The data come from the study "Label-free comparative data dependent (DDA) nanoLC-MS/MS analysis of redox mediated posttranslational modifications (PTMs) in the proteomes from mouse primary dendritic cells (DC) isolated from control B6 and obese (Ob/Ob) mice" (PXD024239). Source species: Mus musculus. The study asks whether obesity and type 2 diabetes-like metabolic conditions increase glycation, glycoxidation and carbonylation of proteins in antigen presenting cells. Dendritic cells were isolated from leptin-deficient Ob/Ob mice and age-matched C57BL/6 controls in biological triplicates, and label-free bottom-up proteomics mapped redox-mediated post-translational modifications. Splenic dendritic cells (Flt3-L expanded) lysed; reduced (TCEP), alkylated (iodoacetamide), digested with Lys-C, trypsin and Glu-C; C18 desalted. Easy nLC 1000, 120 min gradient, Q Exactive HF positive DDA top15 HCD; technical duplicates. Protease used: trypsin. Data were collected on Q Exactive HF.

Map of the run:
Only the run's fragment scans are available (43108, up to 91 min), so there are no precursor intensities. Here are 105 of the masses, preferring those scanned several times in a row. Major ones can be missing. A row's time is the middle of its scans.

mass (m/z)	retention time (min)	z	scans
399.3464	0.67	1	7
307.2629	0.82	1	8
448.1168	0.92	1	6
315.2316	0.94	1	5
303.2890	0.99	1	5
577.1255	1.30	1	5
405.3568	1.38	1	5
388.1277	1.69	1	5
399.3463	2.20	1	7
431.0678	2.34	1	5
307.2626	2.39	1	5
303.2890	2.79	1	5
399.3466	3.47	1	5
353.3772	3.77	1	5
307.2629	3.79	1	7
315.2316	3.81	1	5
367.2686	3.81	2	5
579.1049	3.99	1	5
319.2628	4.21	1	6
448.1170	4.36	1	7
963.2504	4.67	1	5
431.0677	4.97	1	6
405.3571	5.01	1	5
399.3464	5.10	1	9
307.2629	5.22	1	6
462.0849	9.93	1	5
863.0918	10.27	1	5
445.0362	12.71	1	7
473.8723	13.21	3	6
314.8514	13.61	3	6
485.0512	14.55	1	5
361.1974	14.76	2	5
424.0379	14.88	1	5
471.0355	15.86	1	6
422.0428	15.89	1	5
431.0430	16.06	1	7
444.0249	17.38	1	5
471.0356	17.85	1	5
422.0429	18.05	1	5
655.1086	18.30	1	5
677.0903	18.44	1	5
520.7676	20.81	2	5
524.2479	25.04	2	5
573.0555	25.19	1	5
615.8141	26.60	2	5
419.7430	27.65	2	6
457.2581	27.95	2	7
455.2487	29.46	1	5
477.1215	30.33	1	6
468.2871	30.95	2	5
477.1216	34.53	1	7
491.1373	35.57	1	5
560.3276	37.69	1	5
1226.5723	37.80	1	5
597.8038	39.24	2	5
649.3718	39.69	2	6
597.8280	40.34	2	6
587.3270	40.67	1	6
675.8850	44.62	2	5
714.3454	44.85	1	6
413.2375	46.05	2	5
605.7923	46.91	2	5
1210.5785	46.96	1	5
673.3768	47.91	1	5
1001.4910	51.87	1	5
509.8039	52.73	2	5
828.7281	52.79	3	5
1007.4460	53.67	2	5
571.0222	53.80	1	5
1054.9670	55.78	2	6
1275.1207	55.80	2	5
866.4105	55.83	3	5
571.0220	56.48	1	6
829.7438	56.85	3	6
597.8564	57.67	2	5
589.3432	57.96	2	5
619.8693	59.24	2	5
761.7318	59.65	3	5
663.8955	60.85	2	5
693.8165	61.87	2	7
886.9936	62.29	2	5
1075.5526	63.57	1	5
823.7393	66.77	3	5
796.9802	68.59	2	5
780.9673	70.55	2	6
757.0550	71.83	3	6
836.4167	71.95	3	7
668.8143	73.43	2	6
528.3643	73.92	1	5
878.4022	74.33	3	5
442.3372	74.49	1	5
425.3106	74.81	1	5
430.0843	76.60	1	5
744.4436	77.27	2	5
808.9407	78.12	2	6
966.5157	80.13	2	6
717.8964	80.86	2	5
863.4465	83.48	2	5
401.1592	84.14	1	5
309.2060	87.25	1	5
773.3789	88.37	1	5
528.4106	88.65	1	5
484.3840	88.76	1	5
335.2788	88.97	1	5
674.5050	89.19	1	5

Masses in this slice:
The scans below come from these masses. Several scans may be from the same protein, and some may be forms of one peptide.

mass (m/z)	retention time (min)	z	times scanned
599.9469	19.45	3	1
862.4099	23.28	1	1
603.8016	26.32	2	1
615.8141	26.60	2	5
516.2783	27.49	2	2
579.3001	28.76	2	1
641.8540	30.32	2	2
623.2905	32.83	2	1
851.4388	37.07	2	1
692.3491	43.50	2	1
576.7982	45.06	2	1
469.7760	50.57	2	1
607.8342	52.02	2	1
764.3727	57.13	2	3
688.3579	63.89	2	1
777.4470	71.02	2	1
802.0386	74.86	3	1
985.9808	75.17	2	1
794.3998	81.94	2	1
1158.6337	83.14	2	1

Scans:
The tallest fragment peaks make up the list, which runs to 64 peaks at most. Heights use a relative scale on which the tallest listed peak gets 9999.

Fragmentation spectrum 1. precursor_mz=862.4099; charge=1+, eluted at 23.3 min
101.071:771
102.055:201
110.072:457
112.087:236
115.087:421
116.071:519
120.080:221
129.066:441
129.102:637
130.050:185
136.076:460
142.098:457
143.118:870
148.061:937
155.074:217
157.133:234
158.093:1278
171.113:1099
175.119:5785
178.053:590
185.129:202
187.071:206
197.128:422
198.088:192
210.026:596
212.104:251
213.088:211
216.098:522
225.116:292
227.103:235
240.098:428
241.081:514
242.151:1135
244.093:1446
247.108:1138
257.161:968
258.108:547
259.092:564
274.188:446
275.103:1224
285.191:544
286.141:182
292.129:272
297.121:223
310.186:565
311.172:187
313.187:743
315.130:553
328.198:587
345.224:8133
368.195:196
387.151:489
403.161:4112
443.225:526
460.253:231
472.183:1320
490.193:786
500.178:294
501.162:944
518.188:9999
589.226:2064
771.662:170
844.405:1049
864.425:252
Proposed sequence: (pyro)-QYQDAVR 90%
Matched peaks: {"b4": 518.188, "y3": 345.224, "y1": 175.119, "b3": 403.161, "b5": 589.226, "internal QD": 244.093, "b2": 275.103, "a2": 247.108, "internal AV": 171.113, "b4-NH3": 501.162, "internal AV-CO": 143.118, "a4": 490.193, "imm. Q": 101.071, "internal QDA": 315.130, "y4-NH3": 443.225, "internal QD-CO": 216.098, "imm. Y": 136.076, "y2": 274.188, "b4-H2O": 500.178, "internal YQ": 292.129, "imm. R-NH3": 112.087, "y4": 460.253, "internal DA": 187.071, "internal DAV": 286.141}

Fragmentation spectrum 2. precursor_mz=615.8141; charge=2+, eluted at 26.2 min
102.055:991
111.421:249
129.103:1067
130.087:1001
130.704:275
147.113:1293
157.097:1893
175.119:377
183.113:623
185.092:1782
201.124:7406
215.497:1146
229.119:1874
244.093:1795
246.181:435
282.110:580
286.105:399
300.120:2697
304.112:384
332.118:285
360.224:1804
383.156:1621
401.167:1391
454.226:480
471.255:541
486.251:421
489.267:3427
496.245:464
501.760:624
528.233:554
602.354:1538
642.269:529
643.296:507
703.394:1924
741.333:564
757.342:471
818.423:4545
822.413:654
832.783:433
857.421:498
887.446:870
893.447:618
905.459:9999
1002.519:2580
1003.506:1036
Proposed sequence: VEPSDTIENVK 99%
Matched peaks: {"y8": 905.459, "a2": 201.124, "y7": 818.423, "y4": 489.267, "internal PSD": 300.120, "y9": 1002.519, "y6": 703.394, "internal PS-CO": 157.097, "b2": 229.119, "y3": 360.224, "internal EN": 244.093, "internal PS": 185.092, "y5": 602.354, "internal PSDT": 401.167, "y1": 147.113, "y1-H2O": 129.103, "y1-NH3": 130.087, "imm. E": 102.055, "y8-H2O": 887.446, "y9++": 501.760, "internal PSD-H2O": 282.110, "b5": 528.233, "y4-H2O": 471.255, "internal PSDTIE": 643.296, "y2": 246.181, "internal SDT-H2O": 286.105, "internal SDT": 304.112}

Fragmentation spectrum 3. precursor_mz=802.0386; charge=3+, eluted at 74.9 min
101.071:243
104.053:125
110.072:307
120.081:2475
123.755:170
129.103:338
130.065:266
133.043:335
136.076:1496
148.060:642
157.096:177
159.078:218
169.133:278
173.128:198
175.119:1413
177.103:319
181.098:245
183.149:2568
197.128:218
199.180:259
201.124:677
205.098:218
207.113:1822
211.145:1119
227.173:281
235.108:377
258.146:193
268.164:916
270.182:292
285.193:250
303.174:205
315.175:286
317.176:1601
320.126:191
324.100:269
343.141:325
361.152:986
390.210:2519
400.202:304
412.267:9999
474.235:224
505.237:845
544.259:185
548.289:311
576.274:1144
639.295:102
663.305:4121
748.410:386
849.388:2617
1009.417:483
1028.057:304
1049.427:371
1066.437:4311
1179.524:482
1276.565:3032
Proposed sequence: SFSGIYC(cam)SLLPLGC(cam)WSADSQR 99%
Matched peaks: {"y9": 1066.437, "y6": 663.305, "y11": 1276.565, "y7": 849.388, "internal LP-CO": 183.149, "y3": 390.210, "imm. F": 120.081, "a2": 207.113, "imm. Y": 136.076, "y1": 175.119, "y5": 576.274, "internal LP": 211.145, "b4-H2O": 361.152, "internal PLG": 268.164, "y4": 505.237, "internal SL": 201.124, "y8": 1009.417, "y10": 1179.524, "b2": 235.108, "imm. C(cam)": 133.043, "internal LL": 227.173, "internal YC(cam)": 324.100, "internal LL-CO": 199.180, "imm. Q": 101.071, "b5-H2O": 474.235, "internal SA": 159.078, "internal SL-CO": 173.128, "internal SGI": 258.146}

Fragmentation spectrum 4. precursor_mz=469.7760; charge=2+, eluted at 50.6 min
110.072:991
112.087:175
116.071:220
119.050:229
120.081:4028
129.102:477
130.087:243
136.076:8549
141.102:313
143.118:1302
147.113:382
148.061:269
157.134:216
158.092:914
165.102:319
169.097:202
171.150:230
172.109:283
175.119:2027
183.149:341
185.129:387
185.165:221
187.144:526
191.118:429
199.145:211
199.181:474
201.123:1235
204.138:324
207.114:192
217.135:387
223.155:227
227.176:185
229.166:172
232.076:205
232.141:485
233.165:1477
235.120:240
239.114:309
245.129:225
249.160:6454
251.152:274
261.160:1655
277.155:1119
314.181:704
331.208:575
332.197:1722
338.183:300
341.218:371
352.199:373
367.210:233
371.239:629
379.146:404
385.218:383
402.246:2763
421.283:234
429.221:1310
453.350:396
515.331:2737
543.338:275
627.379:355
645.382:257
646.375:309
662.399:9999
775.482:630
Proposed sequence: YIFLAVGR 99%
Matched peaks: {"y6": 662.399, "imm. Y": 136.076, "a2": 249.160, "imm. F": 120.081, "y4": 402.246, "y5": 515.331, "y1": 175.119, "internal FLA": 332.197, "internal IF": 261.160, "internal IF-CO": 233.165, "b2": 277.155, "y1-NH3": 158.092, "y3-NH3": 314.181, "y7": 775.482, "y3": 331.208, "y2": 232.141, "internal LA": 185.129, "y4-NH3": 385.218, "internal LAVG": 341.218, "internal LA-CO": 157.134, "imm. R-NH3": 112.087}

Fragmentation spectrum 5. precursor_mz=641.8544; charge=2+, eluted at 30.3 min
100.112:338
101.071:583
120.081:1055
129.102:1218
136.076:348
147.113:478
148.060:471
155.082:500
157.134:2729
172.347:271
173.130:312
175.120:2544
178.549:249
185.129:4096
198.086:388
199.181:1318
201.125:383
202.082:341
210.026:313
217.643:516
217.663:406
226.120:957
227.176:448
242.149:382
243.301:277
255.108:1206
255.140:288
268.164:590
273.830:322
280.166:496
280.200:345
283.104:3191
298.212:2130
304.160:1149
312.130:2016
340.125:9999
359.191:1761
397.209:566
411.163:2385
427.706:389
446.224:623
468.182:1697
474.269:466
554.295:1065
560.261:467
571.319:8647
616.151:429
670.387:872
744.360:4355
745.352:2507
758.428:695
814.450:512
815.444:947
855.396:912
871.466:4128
Proposed sequence: AILLQPSNSPDK 99%
Matched peaks: {"y7": 744.360, "b2": 185.129, "a2": 157.134, "b3": 298.212, "y3": 359.191, "y1-H2O": 129.102, "y4": 446.224, "imm. Q": 101.071, "y1": 147.113, "y5": 560.261, "y8-H2O++": 427.706, "b3-H2O": 280.200}

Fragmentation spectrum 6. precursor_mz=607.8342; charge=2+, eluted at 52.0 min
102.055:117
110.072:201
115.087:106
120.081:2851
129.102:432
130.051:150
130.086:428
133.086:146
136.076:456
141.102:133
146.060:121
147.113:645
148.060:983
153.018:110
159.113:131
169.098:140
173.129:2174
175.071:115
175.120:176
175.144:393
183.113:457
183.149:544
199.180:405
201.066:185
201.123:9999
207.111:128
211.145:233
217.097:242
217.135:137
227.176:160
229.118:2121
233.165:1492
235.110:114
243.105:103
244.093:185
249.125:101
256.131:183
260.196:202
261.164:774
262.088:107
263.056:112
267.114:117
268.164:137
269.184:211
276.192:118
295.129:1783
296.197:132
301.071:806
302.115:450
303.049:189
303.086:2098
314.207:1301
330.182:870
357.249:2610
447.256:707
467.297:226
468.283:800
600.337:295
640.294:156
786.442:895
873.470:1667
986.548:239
Proposed sequence: DLLSSVDQPLK 99%
Matched peaks: {"a2": 201.123, "y3": 357.249, "b2": 229.118, "y8": 873.470, "a3": 314.207, "y7": 786.442, "y4-NH3": 468.283, "y1": 147.113, "internal PL-CO": 183.149, "y1-H2O": 129.102, "y1-NH3": 130.086, "internal LL-CO": 199.180, "y5": 600.337, "y9": 986.548, "internal PL": 211.145, "y4-H2O": 467.297, "y2": 260.196, "internal DQ": 244.093, "internal LL": 227.176, "internal SS": 175.071}

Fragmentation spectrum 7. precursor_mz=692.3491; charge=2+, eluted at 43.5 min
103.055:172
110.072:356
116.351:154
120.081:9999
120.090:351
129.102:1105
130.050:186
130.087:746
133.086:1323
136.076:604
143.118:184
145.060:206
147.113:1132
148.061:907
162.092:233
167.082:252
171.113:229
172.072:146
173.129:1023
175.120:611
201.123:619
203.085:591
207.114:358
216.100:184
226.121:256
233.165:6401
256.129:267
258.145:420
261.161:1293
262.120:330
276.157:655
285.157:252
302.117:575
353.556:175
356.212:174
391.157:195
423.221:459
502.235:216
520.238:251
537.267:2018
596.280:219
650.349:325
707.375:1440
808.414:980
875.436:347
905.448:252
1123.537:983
Proposed sequence: LFSGGNTGINFEK 99%
Matched peaks: {"imm. F": 120.081, "a2": 233.165, "y4": 537.267, "y6": 707.375, "b2": 261.161, "y1": 147.113, "y1-H2O": 129.102, "y11": 1123.537, "y7": 808.414, "y1-NH3": 130.087, "y2": 276.157, "y3": 423.221, "y2-H2O": 258.145, "internal NF": 262.120, "y5": 650.349, "internal GIN": 285.157, "y8-NH3": 905.448, "y4-NH3": 520.238, "internal GI": 171.113, "internal SG": 145.060, "internal NT": 216.100, "internal GI-CO": 143.118, "internal GN": 172.072}

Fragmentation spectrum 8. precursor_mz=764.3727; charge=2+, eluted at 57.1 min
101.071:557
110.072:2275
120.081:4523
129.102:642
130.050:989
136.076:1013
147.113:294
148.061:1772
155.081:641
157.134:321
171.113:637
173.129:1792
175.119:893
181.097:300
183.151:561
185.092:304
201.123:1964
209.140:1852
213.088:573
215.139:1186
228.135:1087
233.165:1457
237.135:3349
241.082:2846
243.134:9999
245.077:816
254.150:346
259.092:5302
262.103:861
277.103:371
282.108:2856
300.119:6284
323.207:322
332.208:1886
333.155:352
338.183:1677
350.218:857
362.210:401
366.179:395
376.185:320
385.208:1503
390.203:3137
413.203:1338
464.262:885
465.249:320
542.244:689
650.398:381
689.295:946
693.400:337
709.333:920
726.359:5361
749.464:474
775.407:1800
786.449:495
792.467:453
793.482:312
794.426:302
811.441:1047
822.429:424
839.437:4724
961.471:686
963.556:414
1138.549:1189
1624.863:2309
Proposed sequence: HVINFDLPSDIEE 99%
Matched peaks: {"internal PSD": 300.119, "b6": 726.359, "y2-H2O": 259.092, "b7": 839.437, "imm. F": 120.081, "b2": 237.135, "internal PSD-H2O": 282.108, "imm. H": 110.072, "b3-H2O": 332.208, "a2": 209.140, "y1": 148.061, "internal DLPS": 413.203, "b10": 1138.549, "a7": 811.441, "y1-H2O": 130.050, "y6": 689.295, "b6-NH3": 709.333, "b4": 464.262, "b3": 350.218, "internal PSDIE": 542.244, "b7-NH3": 822.429, "y2": 277.103, "internal FDL": 376.185}

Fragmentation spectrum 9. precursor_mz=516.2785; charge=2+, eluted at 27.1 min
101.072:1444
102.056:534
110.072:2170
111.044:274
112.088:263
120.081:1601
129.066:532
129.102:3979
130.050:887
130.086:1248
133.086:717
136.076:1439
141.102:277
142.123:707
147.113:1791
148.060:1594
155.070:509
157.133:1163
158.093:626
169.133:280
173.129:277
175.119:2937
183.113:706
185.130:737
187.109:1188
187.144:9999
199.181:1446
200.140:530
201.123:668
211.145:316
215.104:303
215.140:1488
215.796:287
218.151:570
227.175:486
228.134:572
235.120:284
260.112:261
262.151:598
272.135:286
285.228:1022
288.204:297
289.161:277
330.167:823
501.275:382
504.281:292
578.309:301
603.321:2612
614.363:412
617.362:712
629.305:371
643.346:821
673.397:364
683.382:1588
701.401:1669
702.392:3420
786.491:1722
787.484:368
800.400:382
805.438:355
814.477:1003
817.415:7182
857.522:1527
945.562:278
Proposed sequence: unassigned

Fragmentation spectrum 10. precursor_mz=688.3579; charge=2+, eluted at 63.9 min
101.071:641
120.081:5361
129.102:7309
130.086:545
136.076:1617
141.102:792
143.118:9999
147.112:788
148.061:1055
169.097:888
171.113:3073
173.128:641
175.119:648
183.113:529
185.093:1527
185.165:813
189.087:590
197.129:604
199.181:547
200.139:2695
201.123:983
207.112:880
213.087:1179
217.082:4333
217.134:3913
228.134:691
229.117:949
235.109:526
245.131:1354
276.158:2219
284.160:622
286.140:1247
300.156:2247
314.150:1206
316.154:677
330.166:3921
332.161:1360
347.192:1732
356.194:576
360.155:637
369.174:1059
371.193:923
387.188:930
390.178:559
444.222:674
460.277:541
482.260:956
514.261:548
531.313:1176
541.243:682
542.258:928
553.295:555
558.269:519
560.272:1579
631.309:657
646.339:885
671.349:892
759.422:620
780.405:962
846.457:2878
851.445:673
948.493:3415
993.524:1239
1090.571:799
Proposed sequence: unknown

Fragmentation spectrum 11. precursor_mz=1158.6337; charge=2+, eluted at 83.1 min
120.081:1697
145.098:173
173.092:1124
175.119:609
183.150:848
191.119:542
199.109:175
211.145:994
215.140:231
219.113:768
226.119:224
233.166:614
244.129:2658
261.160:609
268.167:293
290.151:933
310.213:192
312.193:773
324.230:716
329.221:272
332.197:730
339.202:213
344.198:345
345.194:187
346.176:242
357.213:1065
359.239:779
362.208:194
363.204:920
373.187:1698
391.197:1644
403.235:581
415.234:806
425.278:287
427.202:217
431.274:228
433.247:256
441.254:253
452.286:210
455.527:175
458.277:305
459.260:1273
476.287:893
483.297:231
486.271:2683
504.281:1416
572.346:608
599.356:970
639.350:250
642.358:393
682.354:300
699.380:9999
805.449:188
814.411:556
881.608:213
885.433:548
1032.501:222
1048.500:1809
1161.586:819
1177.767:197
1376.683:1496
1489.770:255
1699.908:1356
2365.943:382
Proposed sequence: TAAFLLPILSQIYADGPGEALR 99%
Matched peaks: {"y7": 699.380, "b5-H2O": 486.271, "b3": 244.129, "y10": 1048.500, "b4-H2O": 373.187, "imm. F": 120.081, "b4": 391.197, "y13": 1376.683, "b5": 504.281, "y16": 1699.908, "b2": 173.092, "internal LP": 211.145, "b6-H2O": 599.356, "internal AAF": 290.151, "a4": 363.204, "a5": 476.287, "internal LP-CO": 183.150, "y11": 1161.586, "y3": 359.239, "internal AF": 219.113, "internal AFL": 332.197, "internal LLP": 324.230, "internal FL-CO": 233.166, "y1": 175.119, "internal FL": 261.160, "internal AAFL": 403.235, "y8": 814.411, "y9": 885.433, "internal AF-CO": 191.119, "y6": 642.358, "y7-NH3": 682.354, "y14": 1489.770, "b3-H2O": 226.119, "a2": 145.098}

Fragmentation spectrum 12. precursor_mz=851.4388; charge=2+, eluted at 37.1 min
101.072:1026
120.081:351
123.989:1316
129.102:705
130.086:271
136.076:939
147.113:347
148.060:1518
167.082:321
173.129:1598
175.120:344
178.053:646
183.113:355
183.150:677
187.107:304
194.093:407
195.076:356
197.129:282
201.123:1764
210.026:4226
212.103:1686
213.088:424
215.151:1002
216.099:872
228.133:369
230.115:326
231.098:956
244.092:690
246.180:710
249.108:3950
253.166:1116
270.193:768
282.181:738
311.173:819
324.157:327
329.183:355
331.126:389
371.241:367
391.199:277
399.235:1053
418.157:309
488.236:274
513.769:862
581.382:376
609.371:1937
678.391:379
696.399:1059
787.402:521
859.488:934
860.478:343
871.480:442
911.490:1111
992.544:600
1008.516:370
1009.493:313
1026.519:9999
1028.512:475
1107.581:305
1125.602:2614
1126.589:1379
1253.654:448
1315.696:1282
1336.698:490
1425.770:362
Proposed sequence: LREPLSSQDVQTVTE 99%
Matched peaks: {"b9": 1026.519, "y2": 249.108, "b10": 1125.602, "b5": 609.371, "internal LS": 201.123, "internal QT-H2O": 212.103, "internal LS-CO": 173.129, "y1": 148.060, "b2-NH3": 253.166, "b8": 911.490, "b6": 696.399, "b3": 399.235, "imm. Q": 101.072, "y2-H2O": 231.098, "internal SQ": 216.099, "b9++": 513.769, "internal VQT-H2O": 311.173, "b2": 270.193, "internal QD": 244.092, "b12-H2O": 1336.698, "b11": 1253.654, "internal SQD": 331.126, "b6-H2O": 678.391, "b9-H2O": 1008.516, "internal VQ": 228.133, "a3": 371.241, "internal LS-H2O": 183.113, "internal VQT": 329.183, "internal QT": 230.115, "b9-NH3": 1009.493, "internal SSQD": 418.157, "b10-H2O": 1107.581}

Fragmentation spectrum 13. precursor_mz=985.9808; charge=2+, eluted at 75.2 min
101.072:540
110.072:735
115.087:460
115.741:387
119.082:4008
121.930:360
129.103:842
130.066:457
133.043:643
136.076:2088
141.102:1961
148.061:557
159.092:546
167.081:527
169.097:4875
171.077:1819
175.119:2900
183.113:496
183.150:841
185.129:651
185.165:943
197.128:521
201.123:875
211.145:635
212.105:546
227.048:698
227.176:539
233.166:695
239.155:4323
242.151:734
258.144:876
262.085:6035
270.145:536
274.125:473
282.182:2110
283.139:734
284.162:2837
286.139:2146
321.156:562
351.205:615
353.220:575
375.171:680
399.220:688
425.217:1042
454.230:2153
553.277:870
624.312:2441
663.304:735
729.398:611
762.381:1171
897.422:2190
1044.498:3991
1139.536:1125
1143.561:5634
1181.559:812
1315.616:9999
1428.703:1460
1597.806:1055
Proposed sequence: TC(cam)LPALGDVFC(cam)IAQSYR 99%
Matched peaks: {"y11": 1315.616, "b2": 262.085, "y9": 1143.561, "internal PA": 169.097, "y8": 1044.498, "y1": 175.119, "y5": 624.312, "y7": 897.422, "internal PALGD": 454.230, "internal LGD": 286.139, "internal LPA": 282.182, "imm. Y": 136.076, "internal PA-CO": 141.102, "y12": 1428.703, "y3": 425.217, "y4": 553.277, "internal LP-CO": 183.150, "internal ALG": 242.151, "b3": 375.171, "internal AL": 185.129, "imm. C(cam)": 133.043, "internal LP": 211.145, "y2-NH3": 321.156, "imm. Q": 101.072, "internal C(cam)L": 274.125}

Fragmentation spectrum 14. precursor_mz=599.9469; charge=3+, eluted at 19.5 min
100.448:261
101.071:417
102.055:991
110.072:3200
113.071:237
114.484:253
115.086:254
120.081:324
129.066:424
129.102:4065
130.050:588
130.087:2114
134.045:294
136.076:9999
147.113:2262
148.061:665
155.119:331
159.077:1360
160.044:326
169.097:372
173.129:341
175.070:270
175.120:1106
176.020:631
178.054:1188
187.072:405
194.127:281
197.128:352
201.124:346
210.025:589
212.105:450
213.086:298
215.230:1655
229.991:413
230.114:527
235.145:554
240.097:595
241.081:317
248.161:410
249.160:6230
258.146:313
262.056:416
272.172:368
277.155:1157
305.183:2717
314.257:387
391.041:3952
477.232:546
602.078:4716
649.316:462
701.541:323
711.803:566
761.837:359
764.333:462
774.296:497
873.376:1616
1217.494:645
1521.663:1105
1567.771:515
Proposed sequence: LYVSDREGNDATGDGTK 99%
Matched peaks: {"imm. Y": 136.076, "a2": 249.160, "y1-H2O": 129.102, "y3": 305.183, "y1": 147.113, "y1-NH3": 130.087, "internal TG": 159.077, "b2": 277.155, "y15": 1521.663, "imm. E": 102.055, "y14++": 711.803, "y5": 477.232, "y5-H2O++": 230.114, "y7": 649.316, "y2": 248.161, "internal EG": 187.072}

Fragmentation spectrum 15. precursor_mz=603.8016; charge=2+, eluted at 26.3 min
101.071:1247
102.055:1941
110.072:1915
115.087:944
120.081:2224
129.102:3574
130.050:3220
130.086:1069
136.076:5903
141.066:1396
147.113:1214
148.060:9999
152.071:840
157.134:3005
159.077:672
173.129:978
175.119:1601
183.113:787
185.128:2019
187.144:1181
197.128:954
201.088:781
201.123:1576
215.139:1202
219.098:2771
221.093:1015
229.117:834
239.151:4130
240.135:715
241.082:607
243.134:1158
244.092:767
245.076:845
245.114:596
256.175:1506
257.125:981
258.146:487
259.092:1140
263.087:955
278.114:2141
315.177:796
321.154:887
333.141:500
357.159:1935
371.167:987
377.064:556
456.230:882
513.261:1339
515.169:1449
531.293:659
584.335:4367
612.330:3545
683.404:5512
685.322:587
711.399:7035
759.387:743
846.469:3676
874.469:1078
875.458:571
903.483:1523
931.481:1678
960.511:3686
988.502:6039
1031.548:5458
Proposed sequence: VRPC(cam)VVYGGAE 99%
Matched peaks: {"y1": 148.060, "b6": 711.399, "b9": 988.502, "imm. Y": 136.076, "a6": 683.404, "a5": 584.335, "b2-NH3": 239.151, "a9": 960.511, "a7": 846.469, "b5": 612.330, "y1-H2O": 130.050, "y2": 219.098, "internal YGG": 278.114, "imm. E": 102.055, "internal PC(cam)V": 357.159, "b8": 931.481, "a8": 903.483, "b2": 256.175, "b4": 513.261, "b7": 874.469, "internal PC(cam)VV": 456.230, "y2-H2O": 201.088, "y4": 333.141}

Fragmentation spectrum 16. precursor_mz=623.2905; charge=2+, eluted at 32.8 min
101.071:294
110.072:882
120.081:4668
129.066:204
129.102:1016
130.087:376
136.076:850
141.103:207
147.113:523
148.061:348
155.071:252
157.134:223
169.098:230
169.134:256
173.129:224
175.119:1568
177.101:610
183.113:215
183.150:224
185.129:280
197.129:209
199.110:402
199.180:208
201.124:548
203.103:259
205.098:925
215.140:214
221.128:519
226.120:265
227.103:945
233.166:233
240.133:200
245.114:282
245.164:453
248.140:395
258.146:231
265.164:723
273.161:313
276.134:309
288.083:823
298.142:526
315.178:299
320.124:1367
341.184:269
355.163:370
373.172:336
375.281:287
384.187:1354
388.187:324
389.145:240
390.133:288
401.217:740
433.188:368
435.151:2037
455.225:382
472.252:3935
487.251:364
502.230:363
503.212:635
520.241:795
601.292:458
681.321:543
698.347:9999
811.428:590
Proposed sequence: FGDDIPEAPER 99%
Matched peaks: {"y6": 698.347, "imm. F": 120.081, "y4": 472.252, "b4": 435.151, "y1": 175.119, "b3": 320.124, "y3-NH3": 384.187, "internal PE": 227.103, "b2": 205.098, "internal GDD": 288.083, "y3": 401.217, "a2": 177.101, "y7": 811.428, "y6-NH3": 681.321, "internal PEA": 298.142, "y5": 601.292, "y4-NH3": 455.225, "internal AP": 169.098, "internal AP-CO": 141.103}

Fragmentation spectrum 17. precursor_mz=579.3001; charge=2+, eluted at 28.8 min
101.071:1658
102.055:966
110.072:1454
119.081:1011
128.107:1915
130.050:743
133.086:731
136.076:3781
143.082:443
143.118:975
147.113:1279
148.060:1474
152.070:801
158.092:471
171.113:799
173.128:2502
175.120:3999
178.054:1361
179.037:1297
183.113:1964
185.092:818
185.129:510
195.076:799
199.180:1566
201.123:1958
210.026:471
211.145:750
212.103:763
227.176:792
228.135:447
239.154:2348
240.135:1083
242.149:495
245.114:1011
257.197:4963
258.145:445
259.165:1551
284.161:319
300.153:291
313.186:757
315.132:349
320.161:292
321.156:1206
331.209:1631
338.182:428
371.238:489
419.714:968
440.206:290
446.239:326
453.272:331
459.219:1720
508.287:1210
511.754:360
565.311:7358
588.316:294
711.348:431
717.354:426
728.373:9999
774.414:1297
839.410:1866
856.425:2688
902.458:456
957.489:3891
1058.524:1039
Proposed sequence: VTTQYGGLYR 99%
Matched peaks: {"y6": 728.373, "y5": 565.311, "y1": 175.120, "y8": 957.489, "imm. Y": 136.076, "y7": 856.425, "a2": 173.128, "b2-H2O": 183.113, "b2": 201.123, "y7-NH3": 839.410, "imm. Q": 101.071, "y4": 508.287, "y2-NH3": 321.156, "y9": 1058.524, "internal GL-CO": 143.118, "internal GL": 171.113, "y1-NH3": 158.092, "internal GGL": 228.135, "y6-NH3": 711.348, "y2": 338.182, "b3-H2O": 284.161}

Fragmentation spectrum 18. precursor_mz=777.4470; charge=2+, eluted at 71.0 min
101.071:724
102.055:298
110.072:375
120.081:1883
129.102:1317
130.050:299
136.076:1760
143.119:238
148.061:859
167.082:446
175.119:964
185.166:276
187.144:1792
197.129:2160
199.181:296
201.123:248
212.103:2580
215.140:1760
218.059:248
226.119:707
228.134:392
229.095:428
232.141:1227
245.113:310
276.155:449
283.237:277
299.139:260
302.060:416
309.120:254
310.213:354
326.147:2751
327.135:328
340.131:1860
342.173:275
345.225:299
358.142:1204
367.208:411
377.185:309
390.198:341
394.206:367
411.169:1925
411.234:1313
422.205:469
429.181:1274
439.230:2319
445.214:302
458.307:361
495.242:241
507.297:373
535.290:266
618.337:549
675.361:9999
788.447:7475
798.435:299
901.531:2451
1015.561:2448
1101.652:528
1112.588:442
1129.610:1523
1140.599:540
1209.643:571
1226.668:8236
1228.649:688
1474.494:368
Proposed sequence: LTIPNNLIGC(cam)IIGR 99%
Matched peaks: {"y6": 675.361, "y11": 1226.668, "y7": 788.447, "internal PNN": 326.147, "internal PN": 212.103, "y8": 901.531, "y9": 1015.561, "internal IPNN": 439.230, "b2-H2O": 197.129, "a2": 187.144, "b2": 215.140, "y10": 1129.610, "y2": 232.141, "y1": 175.119, "y5": 618.337, "y10-NH3": 1112.588, "internal NN": 229.095, "internal NL": 228.134, "y4": 458.307, "b3-H2O": 310.213, "y3": 345.225, "internal GC(cam)": 218.059}

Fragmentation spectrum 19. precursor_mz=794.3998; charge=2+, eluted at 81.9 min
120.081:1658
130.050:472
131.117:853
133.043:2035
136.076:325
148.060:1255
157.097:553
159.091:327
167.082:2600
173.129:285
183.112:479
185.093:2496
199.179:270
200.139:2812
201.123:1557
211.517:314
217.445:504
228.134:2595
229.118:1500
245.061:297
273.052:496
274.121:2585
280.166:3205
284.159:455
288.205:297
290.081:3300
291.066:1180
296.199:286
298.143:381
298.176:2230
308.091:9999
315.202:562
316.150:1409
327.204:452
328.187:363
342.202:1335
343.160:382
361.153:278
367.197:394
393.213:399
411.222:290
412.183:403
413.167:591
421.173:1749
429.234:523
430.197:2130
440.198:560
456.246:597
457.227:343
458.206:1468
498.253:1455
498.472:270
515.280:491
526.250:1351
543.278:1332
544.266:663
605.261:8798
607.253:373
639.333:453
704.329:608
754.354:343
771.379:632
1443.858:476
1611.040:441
Proposed sequence: NLSDLIDLVPSLC(cam)E 99%
Matched peaks: {"y2": 308.091, "y5": 605.261, "y2-H2O": 290.081, "internal PSL-H2O": 280.166, "a2": 200.139, "internal PS-H2O": 167.082, "b2": 228.134, "internal LC(cam)": 274.121, "internal PS": 185.093, "internal PSL": 298.176, "b4": 430.197, "imm. C(cam)": 133.043, "y3": 421.173, "internal LS": 201.123, "internal DL": 229.118, "internal PSLC(cam)": 458.206, "internal LSD": 316.150, "b5-NH3": 526.250, "internal DLI": 342.202, "b5": 543.278, "y1": 148.060, "y6": 704.329, "b4-NH3": 413.167, "internal PS-CO": 157.097, "internal LSDL": 429.234, "a5": 515.280, "internal LS-H2O": 183.112, "y1-H2O": 130.050, "internal VPS": 284.159, "b6-NH3": 639.333, "b4-H2O": 412.183, "b3-NH3": 298.143, "internal DLV": 328.187, "internal DLID": 457.227, "b7-NH3": 754.354, "internal LS-CO": 173.129, "internal SLC(cam)": 361.153}

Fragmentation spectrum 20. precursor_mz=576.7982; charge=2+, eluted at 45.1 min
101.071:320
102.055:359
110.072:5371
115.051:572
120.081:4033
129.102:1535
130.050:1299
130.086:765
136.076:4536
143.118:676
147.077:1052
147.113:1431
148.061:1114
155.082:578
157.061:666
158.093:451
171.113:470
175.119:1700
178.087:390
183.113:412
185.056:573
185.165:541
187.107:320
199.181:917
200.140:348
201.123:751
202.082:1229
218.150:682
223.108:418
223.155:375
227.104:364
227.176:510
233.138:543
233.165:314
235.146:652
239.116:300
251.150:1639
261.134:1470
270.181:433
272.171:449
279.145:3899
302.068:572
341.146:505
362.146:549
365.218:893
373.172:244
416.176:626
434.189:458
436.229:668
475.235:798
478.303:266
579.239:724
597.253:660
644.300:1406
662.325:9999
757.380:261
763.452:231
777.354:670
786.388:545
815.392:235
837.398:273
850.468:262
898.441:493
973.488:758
Proposed sequence: SNTSGLDIFAK 90%
Matched peaks: {"imm. F": 120.081, "y1-H2O": 129.102, "y1": 147.113, "b2": 202.082, "y3": 365.218, "y1-NH3": 130.086, "y2-NH3": 201.123, "y2": 218.150, "b2-NH3": 185.056, "y2-H2O": 200.140, "y4": 478.303, "y8": 850.468}

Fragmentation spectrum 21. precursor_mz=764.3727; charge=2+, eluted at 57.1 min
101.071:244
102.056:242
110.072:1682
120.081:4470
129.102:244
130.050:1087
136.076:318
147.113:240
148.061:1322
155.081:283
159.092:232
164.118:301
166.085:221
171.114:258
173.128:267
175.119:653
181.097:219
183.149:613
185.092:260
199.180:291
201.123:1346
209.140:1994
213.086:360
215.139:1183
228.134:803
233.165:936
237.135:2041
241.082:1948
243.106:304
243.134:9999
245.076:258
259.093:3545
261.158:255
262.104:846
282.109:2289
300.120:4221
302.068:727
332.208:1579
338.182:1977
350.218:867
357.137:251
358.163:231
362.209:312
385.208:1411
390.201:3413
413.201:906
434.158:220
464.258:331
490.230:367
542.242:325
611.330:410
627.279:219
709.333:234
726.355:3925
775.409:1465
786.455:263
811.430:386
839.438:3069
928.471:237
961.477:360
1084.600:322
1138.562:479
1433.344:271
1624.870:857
The same precursor as scan 8 and at about the same time. Recurring here: scan 8's b2, b3, b4, b6, b7, b10 and y1.
Proposed sequence: HVINFDLPSDIEE 99%
Matched peaks: {"imm. F": 120.081, "internal PSD": 300.120, "b6": 726.355, "y2-H2O": 259.093, "b7": 839.438, "internal PSD-H2O": 282.109, "b2": 237.135, "a2": 209.140, "imm. H": 110.072, "b3-H2O": 332.208, "y1": 148.061, "y1-H2O": 130.050, "internal DLPS": 413.201, "b3": 350.218, "b10": 1138.562, "b5": 611.330, "internal INFD": 490.230, "b4": 464.258, "internal PSDIE": 542.242, "imm. E": 102.056, "b6-NH3": 709.333, "internal DIE": 358.163}

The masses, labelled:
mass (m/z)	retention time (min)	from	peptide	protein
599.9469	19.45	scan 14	LYVSDREGNDATGDGTK	Nars1
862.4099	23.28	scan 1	(pyro)-QYQDAVR	Cc2d1b
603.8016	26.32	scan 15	VRPC(cam)VVYGGAE	Ddx3x
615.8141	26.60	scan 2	VEPSDTIENVK	Rps27a (or a close relative)
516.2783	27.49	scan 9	unassigned	-
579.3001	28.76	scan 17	VTTQYGGLYR	Apeh
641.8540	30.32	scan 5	AILLQPSNSPDK	Apeh
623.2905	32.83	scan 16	FGDDIPEAPER	Nars1
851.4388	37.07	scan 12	LREPLSSQDVQTVTE	Cc2d1b
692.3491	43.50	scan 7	LFSGGNTGINFEK	Ddx3x (or a close relative)
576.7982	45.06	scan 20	SNTSGLDIFAK	Clic1
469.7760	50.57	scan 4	YIFLAVGR	Ddx3x (or a close relative)
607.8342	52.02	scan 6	DLLSSVDQPLK	Capzb
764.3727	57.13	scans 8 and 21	HVINFDLPSDIEE	Ddx3x (or a close relative)
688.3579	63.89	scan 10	unassigned	-
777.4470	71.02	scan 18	LTIPNNLIGC(cam)IIGR	Pcbp1
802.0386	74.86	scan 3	SFSGIYC(cam)SLLPLGC(cam)WSADSQR	Apeh
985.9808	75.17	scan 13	TC(cam)LPALGDVFC(cam)IAQSYR	Nars1
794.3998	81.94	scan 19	NLSDLIDLVPSLC(cam)E	Capzb
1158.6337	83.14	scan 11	TAAFLLPILSQIYADGPGEALR	Ddx3x

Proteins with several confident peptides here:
- Scans 1 and 12: 2 peptides of Coiled-coil and C2 domain-containing protein 1B (Cc2d1b, Q8BRN9). These scans cover residues 418-424 and 824-838 of its 848 residues.
- Scans 3, 5 and 17: 3 peptides of Acylamino-acid-releasing enzyme (Apeh, Q8R146). These scans cover residues 35-44, 355-375 and 486-497 of its 732 residues.
- Scans 4, 7, 8, 11, 15 and 21: 5 peptides of ATP-dependent RNA helicase DDX3X (Ddx3x, Q62167). These scans cover residues 150-162, 231-252, 295-305, 400-407 and 512-524 of its 662 residues. 3 of the peptides could also come from a close relative.
- Scans 6 and 19: 2 peptides of F-actin-capping protein subunit beta (Capzb, P47757). These scans cover residues 24-48 of its 277 residues.
- Scans 13, 14 and 16: 3 peptides of Asparagine--tRNA ligase, cytoplasmic (Nars1, Q8BP47). These scans cover residues 17-33, 317-333 and 426-436 of its 559 residues.